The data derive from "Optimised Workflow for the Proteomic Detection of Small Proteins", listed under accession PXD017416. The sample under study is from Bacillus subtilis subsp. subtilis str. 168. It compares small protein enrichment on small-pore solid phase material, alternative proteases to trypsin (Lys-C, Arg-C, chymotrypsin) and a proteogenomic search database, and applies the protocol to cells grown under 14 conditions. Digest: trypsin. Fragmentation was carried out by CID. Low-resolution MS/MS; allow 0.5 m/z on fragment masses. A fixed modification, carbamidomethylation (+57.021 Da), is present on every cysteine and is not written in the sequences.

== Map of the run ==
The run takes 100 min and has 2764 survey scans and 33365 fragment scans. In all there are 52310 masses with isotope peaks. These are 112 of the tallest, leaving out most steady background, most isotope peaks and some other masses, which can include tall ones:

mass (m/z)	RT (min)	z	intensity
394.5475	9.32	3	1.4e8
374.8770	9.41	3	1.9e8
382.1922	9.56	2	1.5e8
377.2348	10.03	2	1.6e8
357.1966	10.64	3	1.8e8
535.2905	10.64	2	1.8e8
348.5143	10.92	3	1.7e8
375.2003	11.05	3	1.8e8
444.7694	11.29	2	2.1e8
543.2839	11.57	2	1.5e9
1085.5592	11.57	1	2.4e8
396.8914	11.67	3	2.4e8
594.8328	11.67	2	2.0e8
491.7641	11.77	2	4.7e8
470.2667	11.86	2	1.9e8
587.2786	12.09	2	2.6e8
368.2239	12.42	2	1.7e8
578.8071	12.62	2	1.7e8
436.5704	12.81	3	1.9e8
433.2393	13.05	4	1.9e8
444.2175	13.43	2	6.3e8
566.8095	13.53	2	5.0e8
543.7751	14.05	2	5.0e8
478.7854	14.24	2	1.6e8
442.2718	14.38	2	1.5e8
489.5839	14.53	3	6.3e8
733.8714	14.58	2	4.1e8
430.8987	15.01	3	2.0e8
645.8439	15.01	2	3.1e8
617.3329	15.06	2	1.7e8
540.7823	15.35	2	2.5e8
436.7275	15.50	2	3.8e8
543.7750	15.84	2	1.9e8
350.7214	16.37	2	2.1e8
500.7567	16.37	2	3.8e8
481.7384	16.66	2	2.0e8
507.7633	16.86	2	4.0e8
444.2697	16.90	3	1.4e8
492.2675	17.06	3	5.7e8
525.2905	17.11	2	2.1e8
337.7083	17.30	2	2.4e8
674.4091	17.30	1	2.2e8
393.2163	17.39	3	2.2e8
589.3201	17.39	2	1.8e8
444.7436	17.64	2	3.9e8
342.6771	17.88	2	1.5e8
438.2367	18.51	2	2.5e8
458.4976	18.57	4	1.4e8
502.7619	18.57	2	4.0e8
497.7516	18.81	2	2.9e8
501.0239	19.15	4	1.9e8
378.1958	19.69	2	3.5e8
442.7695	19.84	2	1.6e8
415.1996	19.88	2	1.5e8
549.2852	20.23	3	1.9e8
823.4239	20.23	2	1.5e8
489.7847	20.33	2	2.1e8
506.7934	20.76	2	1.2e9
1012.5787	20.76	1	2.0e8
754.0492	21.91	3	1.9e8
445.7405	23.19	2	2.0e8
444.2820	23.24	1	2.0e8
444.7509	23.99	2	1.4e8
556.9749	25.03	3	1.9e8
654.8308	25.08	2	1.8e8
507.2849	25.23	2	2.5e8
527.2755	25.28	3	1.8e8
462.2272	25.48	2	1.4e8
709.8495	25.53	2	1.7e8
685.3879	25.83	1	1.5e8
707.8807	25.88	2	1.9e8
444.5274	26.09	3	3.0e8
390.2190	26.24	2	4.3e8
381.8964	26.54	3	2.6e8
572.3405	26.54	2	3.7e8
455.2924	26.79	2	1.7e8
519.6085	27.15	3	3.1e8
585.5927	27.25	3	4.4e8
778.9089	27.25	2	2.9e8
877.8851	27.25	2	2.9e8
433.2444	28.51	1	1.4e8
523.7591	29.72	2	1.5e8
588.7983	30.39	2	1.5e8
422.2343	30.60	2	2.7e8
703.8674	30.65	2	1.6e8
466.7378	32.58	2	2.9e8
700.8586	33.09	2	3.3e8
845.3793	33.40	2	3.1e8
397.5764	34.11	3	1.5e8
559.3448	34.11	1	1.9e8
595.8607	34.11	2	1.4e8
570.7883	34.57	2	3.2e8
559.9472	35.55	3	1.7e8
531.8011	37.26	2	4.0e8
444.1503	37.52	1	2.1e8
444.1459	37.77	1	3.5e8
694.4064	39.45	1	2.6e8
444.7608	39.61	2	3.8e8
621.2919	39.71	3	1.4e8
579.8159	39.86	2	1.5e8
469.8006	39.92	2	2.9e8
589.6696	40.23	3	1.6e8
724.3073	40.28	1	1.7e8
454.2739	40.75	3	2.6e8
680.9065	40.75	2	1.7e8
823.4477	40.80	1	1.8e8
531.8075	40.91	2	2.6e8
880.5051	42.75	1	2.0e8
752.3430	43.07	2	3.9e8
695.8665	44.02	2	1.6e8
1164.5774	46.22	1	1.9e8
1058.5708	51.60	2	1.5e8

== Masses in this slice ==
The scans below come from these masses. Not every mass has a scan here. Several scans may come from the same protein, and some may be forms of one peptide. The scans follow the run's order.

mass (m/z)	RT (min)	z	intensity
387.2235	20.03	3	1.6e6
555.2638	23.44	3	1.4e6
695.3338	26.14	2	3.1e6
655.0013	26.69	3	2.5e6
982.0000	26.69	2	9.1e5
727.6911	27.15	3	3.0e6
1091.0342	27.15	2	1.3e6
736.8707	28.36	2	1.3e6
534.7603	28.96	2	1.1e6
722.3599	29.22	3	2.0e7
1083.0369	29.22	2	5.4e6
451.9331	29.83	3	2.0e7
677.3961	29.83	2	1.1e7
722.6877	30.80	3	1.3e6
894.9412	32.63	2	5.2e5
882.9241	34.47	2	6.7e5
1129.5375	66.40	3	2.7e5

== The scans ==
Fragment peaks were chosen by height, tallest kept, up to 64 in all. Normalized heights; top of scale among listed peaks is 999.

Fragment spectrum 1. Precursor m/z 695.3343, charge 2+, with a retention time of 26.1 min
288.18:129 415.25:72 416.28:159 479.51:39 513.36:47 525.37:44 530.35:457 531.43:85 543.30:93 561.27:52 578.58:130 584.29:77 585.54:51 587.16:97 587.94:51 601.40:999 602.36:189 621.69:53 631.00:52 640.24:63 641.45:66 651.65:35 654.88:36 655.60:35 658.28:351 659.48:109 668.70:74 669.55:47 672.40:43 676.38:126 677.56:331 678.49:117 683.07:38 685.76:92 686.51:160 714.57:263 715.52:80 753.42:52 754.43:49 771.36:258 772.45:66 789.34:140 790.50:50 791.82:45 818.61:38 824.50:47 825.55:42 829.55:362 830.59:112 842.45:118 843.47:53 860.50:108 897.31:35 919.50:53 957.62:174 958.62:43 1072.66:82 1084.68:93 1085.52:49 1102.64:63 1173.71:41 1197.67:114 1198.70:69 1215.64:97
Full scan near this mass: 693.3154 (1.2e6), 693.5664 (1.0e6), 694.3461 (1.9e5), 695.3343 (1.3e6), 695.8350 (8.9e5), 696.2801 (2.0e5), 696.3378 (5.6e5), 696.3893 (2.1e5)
Rank 1: ESTDQDIANQIR [high, 99%]
Fragment assignments: 288.18 = y(2), 415.25 = b(4)-H2O, 416.28 = y(3), 479.51 = y(8)^2, 513.36 = y(4)-NH3, 530.35 = y(4), 531.43 = y(4) M+1, 543.30 = b(5)-H2O, 561.27 = b(5), 578.58 = y(10)-H2O^2, 601.40 = y(5), 602.36 = y(5) M+1, 631.00 = y(11)^2, 658.28 = b(6)-H2O, 676.38 = b(6), 686.51 = precursor-H2O^2, 714.57 = y(6), 715.52 = y(6) M+1, 771.36 = b(7)-H2O, 789.34 = b(7), 790.50 = b(7) M+1, 829.55 = y(7), 830.59 = y(7) M+1, 842.45 = b(8)-H2O, 860.50 = b(8), 957.62 = y(8), 958.62 = y(8) M+1, 1072.66 = y(9), 1084.68 = b(10)-H2O, 1102.64 = b(10), 1173.71 = y(10), 1197.67 = b(11)-H2O, 1215.64 = b(11)

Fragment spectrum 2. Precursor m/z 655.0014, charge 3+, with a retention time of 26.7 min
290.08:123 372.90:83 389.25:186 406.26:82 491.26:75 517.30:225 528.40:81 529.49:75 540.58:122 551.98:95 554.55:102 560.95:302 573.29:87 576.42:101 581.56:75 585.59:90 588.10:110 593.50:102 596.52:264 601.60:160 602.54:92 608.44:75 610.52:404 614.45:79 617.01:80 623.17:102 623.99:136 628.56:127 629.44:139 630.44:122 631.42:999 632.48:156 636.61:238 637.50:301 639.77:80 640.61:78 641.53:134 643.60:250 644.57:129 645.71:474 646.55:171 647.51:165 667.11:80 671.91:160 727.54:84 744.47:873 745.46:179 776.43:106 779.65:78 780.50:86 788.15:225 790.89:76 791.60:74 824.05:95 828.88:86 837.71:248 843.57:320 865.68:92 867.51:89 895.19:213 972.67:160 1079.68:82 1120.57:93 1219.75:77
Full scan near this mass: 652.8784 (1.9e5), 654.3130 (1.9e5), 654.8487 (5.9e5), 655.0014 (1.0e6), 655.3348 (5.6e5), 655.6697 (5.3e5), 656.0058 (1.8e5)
Rank 1: AKQYGVESQEVLNQVDR [high, 99%]
Fragment assignments: 290.08 = y(2), 372.90 = y(6)^2, 389.25 = y(3), 491.26 = b(4), 517.30 = y(4), 551.98 = b(10)-H2O^2, 560.95 = b(10)^2, 601.60 = b(11)-H2O^2, 610.52 = b(11)^2, 614.45 = y(5)-NH3, 629.44 = b(6)-H2O, 631.42 = y(5), 632.48 = y(5) M+1, 667.11 = b(12)^2, 727.54 = y(6)-NH3, 744.47 = y(6), 745.46 = y(6) M+1, 776.43 = b(7), 788.15 = b(14)^2, 837.71 = b(15)^2, 843.57 = y(7), 895.19 = b(16)^2, 972.67 = y(8), 1120.57 = b(10), 1219.75 = b(11)

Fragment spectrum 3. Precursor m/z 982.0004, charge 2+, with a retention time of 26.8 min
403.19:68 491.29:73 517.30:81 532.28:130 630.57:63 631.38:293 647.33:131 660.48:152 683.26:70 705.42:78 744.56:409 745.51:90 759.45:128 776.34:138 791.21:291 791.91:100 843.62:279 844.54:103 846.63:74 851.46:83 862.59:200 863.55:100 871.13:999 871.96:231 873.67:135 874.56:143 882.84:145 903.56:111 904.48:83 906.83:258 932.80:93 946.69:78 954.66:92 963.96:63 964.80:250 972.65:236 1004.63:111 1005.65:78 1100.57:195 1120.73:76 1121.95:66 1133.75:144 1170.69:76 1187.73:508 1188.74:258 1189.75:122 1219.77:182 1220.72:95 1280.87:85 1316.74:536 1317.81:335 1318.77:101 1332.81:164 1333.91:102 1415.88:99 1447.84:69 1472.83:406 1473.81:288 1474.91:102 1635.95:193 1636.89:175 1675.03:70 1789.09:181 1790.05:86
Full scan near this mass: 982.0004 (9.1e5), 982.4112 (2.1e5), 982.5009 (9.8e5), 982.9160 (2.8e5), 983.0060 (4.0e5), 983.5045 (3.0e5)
The same neutral mass as scan 2, in a different charge state and at about the same time. Shared peaks include scan 2's b(4), b(10), b(11), y(4), y(5), y(6), y(7) and y(8).
Rank 1: AKQYGVESQEVLNQVDR [high, 99%]
Fragment assignments: 491.29 = b(4), 517.30 = y(4), 630.57 = b(6)-NH3, 631.38 = y(5), 647.33 = b(6), 744.56 = y(6), 745.51 = y(6) M+1, 759.45 = b(7)-NH3, 843.62 = y(7), 844.54 = y(7) M+1, 846.63 = b(8)-NH3, 873.67 = y(15)-H2O^2, 882.84 = y(15)^2, 946.69 = y(16)^2, 954.66 = y(8)-H2O, 972.65 = y(8), 1100.57 = y(9), 1120.73 = b(10), 1170.69 = y(10)-NH3, 1187.73 = y(10), 1188.74 = y(10) M+1, 1219.77 = b(11), 1220.72 = b(11) M+1, 1316.74 = y(11), 1317.81 = y(11) M+1, 1332.81 = b(12), 1333.91 = b(12) M+1, 1415.88 = y(12), 1472.83 = y(13), 1473.81 = y(13) M+1, 1635.95 = y(14), 1636.89 = y(14) M+1, 1789.09 = b(16), 1790.05 = b(16) M+1

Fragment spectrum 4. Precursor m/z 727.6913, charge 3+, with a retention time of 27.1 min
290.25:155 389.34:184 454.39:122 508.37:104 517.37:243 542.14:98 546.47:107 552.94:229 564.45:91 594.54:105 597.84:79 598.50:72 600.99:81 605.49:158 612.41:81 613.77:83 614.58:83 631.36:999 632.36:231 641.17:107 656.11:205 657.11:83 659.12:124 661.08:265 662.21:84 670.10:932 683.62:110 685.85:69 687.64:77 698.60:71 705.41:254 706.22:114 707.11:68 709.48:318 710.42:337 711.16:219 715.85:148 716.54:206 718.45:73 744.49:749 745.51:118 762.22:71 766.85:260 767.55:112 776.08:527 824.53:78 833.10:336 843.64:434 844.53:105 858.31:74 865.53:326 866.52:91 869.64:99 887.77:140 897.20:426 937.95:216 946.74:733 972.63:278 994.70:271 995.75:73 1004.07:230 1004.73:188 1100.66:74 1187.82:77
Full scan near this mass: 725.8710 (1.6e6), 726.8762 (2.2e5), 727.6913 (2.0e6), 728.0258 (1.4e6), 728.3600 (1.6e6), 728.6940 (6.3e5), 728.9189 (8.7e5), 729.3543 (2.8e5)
Relative to scan 3, the neutral mass is about 218.07 Da heavier. The peaks in common include scan 3's y(4), y(5), y(6), y(7), y(8), y(9) and y(10). Shifted by that mass: that scan's b(4) to 709.48 (b(6) here), b(6) to 865.53 (b(8) here).
Rank 1: AM[+15.9949]AKQYGVESQEVLNQVDR [high, 99%]
Fragment assignments: 290.25 = y(2) or b(3), 389.34 = y(3), 517.37 = y(4), 546.47 = b(5), 594.54 = y(10)^2, 605.49 = b(11)^2, 631.36 = y(5), 632.36 = y(5) M+1, 659.12 = y(11)^2, 661.08 = b(12)-H2O^2, 670.10 = b(12)^2, 709.48 = b(6), 710.42 = b(13)-H2O^2, 744.49 = y(6), 745.51 = y(6) M+1, 776.08 = b(14)^2, 833.10 = b(15)^2, 843.64 = y(7), 844.53 = y(7) M+1, 865.53 = b(8), 866.52 = b(8) M+1, 897.20 = b(16)^2, 946.74 = y(16)^2 or b(17)^2, 972.63 = y(8), 994.70 = b(9), 995.75 = b(9) M+1, 1004.07 = b(18)^2, 1100.66 = y(9), 1187.82 = y(10)

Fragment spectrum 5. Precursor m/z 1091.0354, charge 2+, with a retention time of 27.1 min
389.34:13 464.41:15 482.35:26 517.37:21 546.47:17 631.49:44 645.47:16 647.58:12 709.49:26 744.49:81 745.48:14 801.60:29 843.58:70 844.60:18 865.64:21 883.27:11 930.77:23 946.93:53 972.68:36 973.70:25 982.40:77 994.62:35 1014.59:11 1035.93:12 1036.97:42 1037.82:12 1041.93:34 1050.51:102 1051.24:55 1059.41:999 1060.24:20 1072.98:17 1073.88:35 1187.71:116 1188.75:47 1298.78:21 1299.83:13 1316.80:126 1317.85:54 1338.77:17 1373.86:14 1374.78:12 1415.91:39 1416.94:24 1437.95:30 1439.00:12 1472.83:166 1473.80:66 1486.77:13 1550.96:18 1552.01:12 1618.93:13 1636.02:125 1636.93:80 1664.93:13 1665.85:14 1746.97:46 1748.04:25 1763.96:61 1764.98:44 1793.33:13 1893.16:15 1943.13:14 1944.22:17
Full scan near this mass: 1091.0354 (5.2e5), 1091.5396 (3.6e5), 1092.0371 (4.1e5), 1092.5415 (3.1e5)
Same neutral mass as scan 4, in a different charge state and at about the same time. Shared peaks include that scan's b(9), y(3), y(4), y(5), y(6), y(7), y(8) and y(10).
Rank 1: AM[+15.9949]AKQYGVESQEVLNQVDR [high, 99%]
Fragment assignments: 389.34 = y(3), 517.37 = y(4), 631.49 = y(5), 709.49 = b(6), 744.49 = y(6), 745.48 = y(6) M+1, 843.58 = y(7), 844.60 = y(7) M+1, 865.64 = b(8), 972.68 = y(8), 973.70 = y(8) M+1, 982.40 = y(17)^2, 994.62 = b(9), 1187.71 = y(10), 1188.75 = y(10) M+1, 1298.78 = y(11)-H2O, 1316.80 = y(11), 1317.85 = y(11) M+1, 1338.77 = b(12), 1415.91 = y(12), 1416.94 = y(12) M+1, 1437.95 = b(13), 1439.00 = b(13) M+1, 1472.83 = y(13), 1473.80 = y(13) M+1, 1636.02 = y(14), 1636.93 = y(14) M+1, 1664.93 = b(15), 1665.85 = b(15) M+1, 1746.97 = y(15)-NH3, 1748.04 = y(15)-NH3 M+1, 1763.96 = y(15)

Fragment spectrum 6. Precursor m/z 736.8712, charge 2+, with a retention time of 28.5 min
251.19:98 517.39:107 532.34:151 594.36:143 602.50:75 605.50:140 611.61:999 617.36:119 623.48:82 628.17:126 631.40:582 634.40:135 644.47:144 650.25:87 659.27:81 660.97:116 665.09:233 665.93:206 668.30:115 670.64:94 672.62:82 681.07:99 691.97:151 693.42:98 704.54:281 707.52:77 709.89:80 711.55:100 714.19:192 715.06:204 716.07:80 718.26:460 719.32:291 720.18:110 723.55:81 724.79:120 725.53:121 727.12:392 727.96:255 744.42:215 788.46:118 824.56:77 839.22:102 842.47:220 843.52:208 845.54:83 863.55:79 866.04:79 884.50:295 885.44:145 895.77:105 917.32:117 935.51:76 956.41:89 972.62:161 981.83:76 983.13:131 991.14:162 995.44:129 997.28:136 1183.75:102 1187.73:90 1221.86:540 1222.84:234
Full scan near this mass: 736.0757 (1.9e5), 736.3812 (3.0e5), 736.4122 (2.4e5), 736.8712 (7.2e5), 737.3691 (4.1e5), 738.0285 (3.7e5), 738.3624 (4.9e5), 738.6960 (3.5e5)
Against scan 2, this peptide measures about 490.25 Da lighter. The peaks in common include scan 2's y(4), y(5), y(6), y(7) and y(8).
Rank 1: GVESQEVLNQVDR [high, 99%]
Fragment assignments: 517.39 = y(4), 594.36 = y(10)^2, 631.40 = y(5), 744.42 = y(6), 824.56 = b(8)-H2O, 842.47 = b(8), 843.52 = y(7), 956.41 = b(9), 972.62 = y(8), 1183.75 = b(11), 1187.73 = y(10)

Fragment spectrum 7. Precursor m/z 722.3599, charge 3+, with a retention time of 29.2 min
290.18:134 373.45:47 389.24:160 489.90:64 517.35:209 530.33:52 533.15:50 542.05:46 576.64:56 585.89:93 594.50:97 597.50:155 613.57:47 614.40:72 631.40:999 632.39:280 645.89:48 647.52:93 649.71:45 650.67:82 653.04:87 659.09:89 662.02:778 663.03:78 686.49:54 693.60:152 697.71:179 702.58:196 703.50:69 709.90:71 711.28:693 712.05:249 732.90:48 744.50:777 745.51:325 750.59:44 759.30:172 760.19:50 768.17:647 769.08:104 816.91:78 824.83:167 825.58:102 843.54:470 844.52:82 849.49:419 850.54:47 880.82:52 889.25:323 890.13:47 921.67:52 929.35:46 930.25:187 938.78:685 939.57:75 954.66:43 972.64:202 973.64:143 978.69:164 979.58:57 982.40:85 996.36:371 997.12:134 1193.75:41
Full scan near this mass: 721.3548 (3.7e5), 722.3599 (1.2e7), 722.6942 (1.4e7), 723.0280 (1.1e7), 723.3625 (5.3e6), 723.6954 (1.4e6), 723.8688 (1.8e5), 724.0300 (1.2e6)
Relative to scan 4, the neutral mass is about 15.99 Da lighter. The peaks in common include scan 4's y(3), y(4), y(5), y(6), y(7), y(8), y(10)^2 and y(11)^2. Moved by the same mass, divided by the ion's charge: scan 4's b(5) to 530.33, b(8) to 849.49, b(9) to 978.69, b(11)^2 to 597.50, b(12)^2 to 662.02.
Rank 1: AMAKQYGVESQEVLNQVDR [high, 99%]
Fragment assignments: 290.18 = y(2), 389.24 = y(3), 489.90 = b(9)^2, 517.35 = y(4), 530.33 = b(5), 542.05 = y(9)-H2O^2, 594.50 = y(10)^2, 597.50 = b(11)^2, 614.40 = y(5)-NH3, 631.40 = y(5), 632.39 = y(5) M+1, 653.04 = b(12)-H2O^2, 659.09 = y(11)^2, 662.02 = b(12)^2, 702.58 = b(13)-H2O^2, 711.28 = b(13)^2, 744.50 = y(6), 745.51 = y(6) M+1, 768.17 = b(14)^2, 824.83 = b(15)^2, 843.54 = y(7), 844.52 = y(7) M+1, 849.49 = b(8), 850.54 = b(8) M+1, 889.25 = b(16)^2, 938.78 = b(17)^2, 954.66 = y(8)-H2O, 972.64 = y(8), 973.64 = y(8) M+1, 978.69 = b(9), 979.58 = b(9) M+1, 982.40 = y(17)^2, 996.36 = b(18)^2, 1193.75 = b(11)

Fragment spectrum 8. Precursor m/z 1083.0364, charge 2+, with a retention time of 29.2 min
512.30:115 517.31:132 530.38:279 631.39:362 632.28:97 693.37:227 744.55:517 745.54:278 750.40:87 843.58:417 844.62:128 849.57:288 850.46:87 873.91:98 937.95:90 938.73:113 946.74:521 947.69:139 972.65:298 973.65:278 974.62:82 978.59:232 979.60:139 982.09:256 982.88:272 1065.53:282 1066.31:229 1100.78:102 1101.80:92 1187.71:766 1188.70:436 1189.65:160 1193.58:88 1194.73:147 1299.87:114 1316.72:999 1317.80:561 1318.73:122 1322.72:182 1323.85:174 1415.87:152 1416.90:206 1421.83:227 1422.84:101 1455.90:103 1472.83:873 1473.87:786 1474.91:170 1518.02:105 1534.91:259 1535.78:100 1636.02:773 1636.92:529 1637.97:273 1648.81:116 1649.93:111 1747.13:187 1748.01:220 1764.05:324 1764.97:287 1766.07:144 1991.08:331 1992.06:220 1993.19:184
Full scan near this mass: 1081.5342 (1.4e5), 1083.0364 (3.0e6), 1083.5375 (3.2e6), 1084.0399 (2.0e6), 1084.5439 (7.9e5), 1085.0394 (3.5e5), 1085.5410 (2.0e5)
Same neutral mass as scan 7, in a different charge state and at about the same time. The peaks in common include scan 7's b(11), b(17)^2, y(4), y(5), y(6), y(7), y(8) and y(17)^2.
Rank 1: AMAKQYGVESQEVLNQVDR [high, 99%]
Fragment assignments: 512.30 = b(5)-H2O, 517.31 = y(4), 530.38 = b(5), 631.39 = y(5), 632.28 = y(5) M+1, 693.37 = b(6), 744.55 = y(6), 745.54 = y(6) M+1, 750.40 = b(7), 843.58 = y(7), 844.62 = y(7) M+1, 849.57 = b(8), 850.46 = b(8) M+1, 938.73 = b(17)^2, 946.74 = y(16)^2, 972.65 = y(8), 978.59 = b(9), 979.60 = b(9) M+1, 982.09 = y(17)^2, 1065.53 = b(10), 1100.78 = y(9), 1187.71 = y(10), 1188.70 = y(10) M+1, 1193.58 = b(11), 1316.72 = y(11), 1317.80 = y(11) M+1, 1322.72 = b(12), 1323.85 = b(12) M+1, 1415.87 = y(12), 1421.83 = b(13), 1422.84 = b(13) M+1, 1455.90 = y(13)-NH3, 1472.83 = y(13), 1473.87 = y(13) M+1, 1534.91 = b(14), 1535.78 = b(14) M+1, 1636.02 = y(14), 1636.92 = y(14) M+1, 1648.81 = b(15), 1649.93 = b(15) M+1, 1764.05 = y(15), 1764.97 = y(15) M+1, 1991.08 = b(18), 1992.06 = b(18) M+1

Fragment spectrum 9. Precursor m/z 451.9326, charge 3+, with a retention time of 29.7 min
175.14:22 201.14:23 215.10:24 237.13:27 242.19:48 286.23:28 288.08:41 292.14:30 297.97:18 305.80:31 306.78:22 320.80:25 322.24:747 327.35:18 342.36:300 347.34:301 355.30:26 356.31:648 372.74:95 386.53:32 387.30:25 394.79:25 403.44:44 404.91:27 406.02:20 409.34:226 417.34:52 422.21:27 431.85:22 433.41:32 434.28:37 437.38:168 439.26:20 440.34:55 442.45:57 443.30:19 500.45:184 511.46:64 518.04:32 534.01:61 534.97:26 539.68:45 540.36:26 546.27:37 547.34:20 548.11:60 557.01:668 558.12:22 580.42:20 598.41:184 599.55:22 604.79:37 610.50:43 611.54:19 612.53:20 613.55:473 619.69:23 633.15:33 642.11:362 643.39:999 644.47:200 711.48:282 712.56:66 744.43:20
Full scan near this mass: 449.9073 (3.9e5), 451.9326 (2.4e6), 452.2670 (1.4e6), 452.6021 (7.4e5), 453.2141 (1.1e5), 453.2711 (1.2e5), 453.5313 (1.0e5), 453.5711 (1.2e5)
Rank 1: AGLIRVTPEELR [high, 99%]
Fragment assignments: 175.14 = y(1), 242.19 = b(3), 322.24 = y(5)^2, 347.34 = b(7)-H2O^2, 355.30 = b(4), 356.31 = b(7)^2, 372.74 = y(6)^2, 409.34 = y(10)^3, 417.34 = y(3), 500.45 = y(8)^2, 511.46 = b(5), 546.27 = y(4), 557.01 = y(9)^2, 610.50 = b(6), 611.54 = b(6) M+1, 613.55 = y(10)^2, 642.11 = y(11)^2, 643.39 = y(5), 644.47 = y(5) M+1, 711.48 = b(7), 712.56 = b(7) M+1, 744.43 = y(6)

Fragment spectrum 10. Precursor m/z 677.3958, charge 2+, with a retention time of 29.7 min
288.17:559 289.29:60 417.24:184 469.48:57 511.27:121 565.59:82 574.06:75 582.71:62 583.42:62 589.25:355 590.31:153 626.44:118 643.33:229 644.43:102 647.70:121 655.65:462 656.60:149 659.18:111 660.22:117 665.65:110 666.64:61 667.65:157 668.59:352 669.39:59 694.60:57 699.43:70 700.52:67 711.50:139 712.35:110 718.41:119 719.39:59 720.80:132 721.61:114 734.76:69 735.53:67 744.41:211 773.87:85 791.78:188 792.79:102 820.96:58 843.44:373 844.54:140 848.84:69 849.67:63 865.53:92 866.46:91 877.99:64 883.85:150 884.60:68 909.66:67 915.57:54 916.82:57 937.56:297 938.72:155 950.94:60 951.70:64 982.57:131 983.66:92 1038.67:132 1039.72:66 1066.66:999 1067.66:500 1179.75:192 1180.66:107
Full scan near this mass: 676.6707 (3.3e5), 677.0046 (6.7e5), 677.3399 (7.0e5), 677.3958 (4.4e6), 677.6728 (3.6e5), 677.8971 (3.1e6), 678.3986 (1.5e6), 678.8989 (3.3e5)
Same neutral mass as scan 9, at another charge and at about the same time. The peaks in common include that scan's b(5), b(7), y(3), y(5) and y(6).
Rank 1: AGLIRVTPEELR [high, 99%]
Fragment assignments: 288.17 = y(2), 417.24 = y(3), 511.27 = b(5), 643.33 = y(5), 644.43 = y(5) M+1, 668.59 = precursor-H2O^2, 711.50 = b(7), 744.41 = y(6), 843.44 = y(7), 844.54 = y(7) M+1, 937.56 = b(9), 938.72 = b(9) M+1, 982.57 = y(8)-NH3, 983.66 = y(8)-NH3 M+1, 1066.66 = b(10), 1067.66 = b(10) M+1, 1179.75 = b(11), 1180.66 = b(11) M+1

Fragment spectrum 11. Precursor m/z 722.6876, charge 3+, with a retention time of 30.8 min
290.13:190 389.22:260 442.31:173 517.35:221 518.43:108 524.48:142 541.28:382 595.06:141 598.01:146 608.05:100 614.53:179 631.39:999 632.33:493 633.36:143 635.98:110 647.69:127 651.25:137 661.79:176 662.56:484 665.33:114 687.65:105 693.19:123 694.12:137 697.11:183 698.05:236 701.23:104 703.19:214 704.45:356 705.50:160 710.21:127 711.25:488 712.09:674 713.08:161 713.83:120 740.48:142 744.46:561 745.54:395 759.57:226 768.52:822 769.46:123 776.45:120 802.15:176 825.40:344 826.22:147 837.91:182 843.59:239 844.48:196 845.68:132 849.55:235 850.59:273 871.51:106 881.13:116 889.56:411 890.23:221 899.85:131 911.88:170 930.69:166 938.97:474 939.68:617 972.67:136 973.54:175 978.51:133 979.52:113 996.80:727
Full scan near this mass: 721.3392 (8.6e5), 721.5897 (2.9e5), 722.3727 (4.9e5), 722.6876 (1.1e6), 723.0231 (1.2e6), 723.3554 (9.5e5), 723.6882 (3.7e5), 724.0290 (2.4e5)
Rank 1: AMAKQYGVESQ[+0.9840]EVLNQVDR [low, 50%]; alternatively AMAKQYGVESQEVLN[+0.9840]QVDR [very low, 20%]; alternatively AMAKQ[+0.9840]YGVESQEVLNQVDR [very low, 15%]; alternatively anything else [very low, 15%]
Fragment assignments for the leading candidate: 290.13 = y(2), 389.22 = y(3), 517.35 = y(4), 524.48 = b(10)-H2O^2, 595.06 = y(10)^2, 598.01 = b(11)^2, 631.39 = y(5), 632.33 = y(5) M+1, 662.56 = b(12)^2, 712.09 = b(13)^2, 744.46 = y(6), 759.57 = b(14)-H2O^2, 768.52 = b(14)^2, 825.40 = b(15)^2, 843.59 = y(7), 849.55 = b(8), 889.56 = b(16)^2, 938.97 = b(17)^2, 972.67 = y(8), 978.51 = b(9), 996.80 = b(18)^2

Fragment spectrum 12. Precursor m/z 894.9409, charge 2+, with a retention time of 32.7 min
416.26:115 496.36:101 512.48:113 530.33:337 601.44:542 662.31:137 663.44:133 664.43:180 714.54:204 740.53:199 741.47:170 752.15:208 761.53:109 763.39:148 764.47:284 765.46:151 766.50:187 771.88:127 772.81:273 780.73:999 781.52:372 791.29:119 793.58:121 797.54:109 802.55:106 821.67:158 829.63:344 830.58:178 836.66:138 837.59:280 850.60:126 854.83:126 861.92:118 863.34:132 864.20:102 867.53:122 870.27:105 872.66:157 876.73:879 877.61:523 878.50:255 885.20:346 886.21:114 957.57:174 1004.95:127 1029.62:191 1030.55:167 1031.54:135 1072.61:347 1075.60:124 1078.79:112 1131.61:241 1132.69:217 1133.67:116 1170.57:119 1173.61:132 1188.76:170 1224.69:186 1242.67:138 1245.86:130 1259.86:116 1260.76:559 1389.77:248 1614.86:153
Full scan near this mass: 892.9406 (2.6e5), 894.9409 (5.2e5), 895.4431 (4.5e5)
Relative to scan 1, the neutral mass is about 399.21 Da heavier. Shared peaks include scan 1's y(3), y(4), y(5), y(6), y(7), y(8), y(9) and y(10). Moved by the same mass: scan 1's b(6) to 1075.60 (b(10) here), b(7) to 1188.76 (b(11) here), b(11) to 1614.86 (b(15) here).
Rank 1: ANTLESTDQDIANQIR [high, 99%]
Fragment assignments: 416.26 = y(3), 530.33 = y(4), 601.44 = y(5), 714.54 = y(6), 752.15 = y(13)^2, 802.55 = y(14)^2, 829.63 = y(7), 830.58 = y(7) M+1, 957.57 = y(8), 1072.61 = y(9), 1075.60 = b(10), 1170.57 = b(11)-H2O, 1173.61 = y(10), 1188.76 = b(11), 1242.67 = b(12)-NH3 or y(11)-H2O, 1260.76 = y(11), 1389.77 = y(12), 1614.86 = b(15)

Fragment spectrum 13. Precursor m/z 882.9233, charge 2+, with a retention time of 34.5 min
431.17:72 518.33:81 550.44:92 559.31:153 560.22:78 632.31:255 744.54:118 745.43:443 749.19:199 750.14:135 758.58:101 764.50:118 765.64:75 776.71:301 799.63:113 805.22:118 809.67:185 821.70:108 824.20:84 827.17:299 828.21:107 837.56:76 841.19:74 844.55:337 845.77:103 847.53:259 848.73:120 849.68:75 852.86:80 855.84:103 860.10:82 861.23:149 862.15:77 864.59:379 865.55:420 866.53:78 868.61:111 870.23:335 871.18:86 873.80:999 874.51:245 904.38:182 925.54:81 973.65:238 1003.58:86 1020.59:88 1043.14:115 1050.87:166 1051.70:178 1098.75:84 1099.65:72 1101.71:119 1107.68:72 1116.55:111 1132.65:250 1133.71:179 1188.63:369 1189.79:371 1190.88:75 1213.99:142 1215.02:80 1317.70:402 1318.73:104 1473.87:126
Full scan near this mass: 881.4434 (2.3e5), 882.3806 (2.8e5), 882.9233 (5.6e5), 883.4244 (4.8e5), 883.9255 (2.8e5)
Rank 1: QYGVESQEVLNQ[+0.9840]VDR [fairly high, 85%]; alternatively QYGVESQEVLN[+0.9840]QVDR [very low, 5%]
Fragment assignments for the leading candidate: 431.17 = b(4)-NH3, 518.33 = y(4), 559.31 = b(5)-H2O, 632.31 = y(5), 745.43 = y(6), 844.55 = y(7), 873.80 = precursor-H2O^2, 904.38 = b(8)-NH3, 973.65 = y(8), 1003.58 = b(9)-NH3, 1020.59 = b(9), 1101.71 = y(9), 1116.55 = b(10)-NH3, 1188.63 = y(10), 1317.70 = y(11), 1318.73 = y(11) M+1, 1473.87 = y(13)

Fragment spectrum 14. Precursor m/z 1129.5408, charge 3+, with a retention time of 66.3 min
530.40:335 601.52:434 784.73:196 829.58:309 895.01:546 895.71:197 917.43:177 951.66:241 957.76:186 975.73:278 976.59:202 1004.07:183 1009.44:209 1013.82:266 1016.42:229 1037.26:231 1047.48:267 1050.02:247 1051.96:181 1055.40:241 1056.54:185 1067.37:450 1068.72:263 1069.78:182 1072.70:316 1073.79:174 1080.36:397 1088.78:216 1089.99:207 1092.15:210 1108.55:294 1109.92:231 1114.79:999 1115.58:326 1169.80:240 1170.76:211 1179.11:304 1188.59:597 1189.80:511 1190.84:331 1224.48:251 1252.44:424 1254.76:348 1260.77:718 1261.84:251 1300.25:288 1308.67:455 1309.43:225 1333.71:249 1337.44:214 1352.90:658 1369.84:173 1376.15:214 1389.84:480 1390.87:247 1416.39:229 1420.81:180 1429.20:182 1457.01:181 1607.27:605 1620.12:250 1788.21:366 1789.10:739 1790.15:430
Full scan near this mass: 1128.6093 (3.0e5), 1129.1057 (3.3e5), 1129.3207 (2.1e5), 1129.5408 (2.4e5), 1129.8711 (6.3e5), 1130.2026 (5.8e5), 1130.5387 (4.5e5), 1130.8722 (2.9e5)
Against scan 12, this peptide measures about 1597.73 Da heavier. The peaks in common include that scan's y(4), y(5), y(7), y(8), y(9), y(11) and y(12).
Rank 1: SDLLQDVNQQLDQTANTLESTDQDIANQIR [fairly high, 90%]
Fragment assignments: 530.40 = y(4), 601.52 = y(5), 829.58 = y(7), 895.01 = y(16)^2, 957.76 = y(8), 1009.44 = y(18)^2, 1055.40 = b(19)-H2O^2, 1067.37 = y(19)^2, 1072.70 = y(9), 1073.79 = y(9) M+1, 1254.76 = b(11), 1260.77 = y(11), 1261.84 = y(11) M+1, 1308.67 = y(23)^2, 1337.44 = b(24)^2, 1369.84 = b(12), 1389.84 = y(12), 1390.87 = y(12) M+1, 1429.20 = b(26)^2, 1789.10 = y(16), 1790.15 = y(16) M+1

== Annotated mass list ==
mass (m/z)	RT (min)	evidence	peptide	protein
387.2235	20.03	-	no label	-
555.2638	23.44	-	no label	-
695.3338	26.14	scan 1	ESTDQDIANQIR	yukE
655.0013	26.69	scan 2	AKQYGVESQEVLNQVDR	yukE
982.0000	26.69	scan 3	AKQYGVESQEVLNQVDR	yukE
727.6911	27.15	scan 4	AM[+15.9949]AKQYGVESQEVLNQVDR	yukE
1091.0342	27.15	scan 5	AM[+15.9949]AKQYGVESQEVLNQVDR	yukE
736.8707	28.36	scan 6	GVESQEVLNQVDR	yukE
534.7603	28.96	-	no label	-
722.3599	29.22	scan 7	AMAKQYGVESQEVLNQVDR	yukE
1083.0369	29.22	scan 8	AMAKQYGVESQEVLNQVDR	yukE
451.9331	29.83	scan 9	AGLIRVTPEELR	yukE
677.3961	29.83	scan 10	AGLIRVTPEELR	yukE
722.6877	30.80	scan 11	AMAKQYGVESQ[+0.9840]EVLNQVDR (site uncertain)	yukE
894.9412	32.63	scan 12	ANTLESTDQDIANQIR	yukE
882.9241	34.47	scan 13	QYGVESQEVLNQ[+0.9840]VDR (site uncertain)	yukE
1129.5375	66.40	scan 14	SDLLQDVNQQLDQTANTLESTDQDIANQIR	yukE

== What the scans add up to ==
- Scans 1, 2, 3, 4, 5, 6, 7, 8, 9, 10, 11, 12, 13 and 14: 8 peptides of Protein YukE (yukE, C0SP85). These scans cover residues 2-32 and 67-96 of its 97 residues.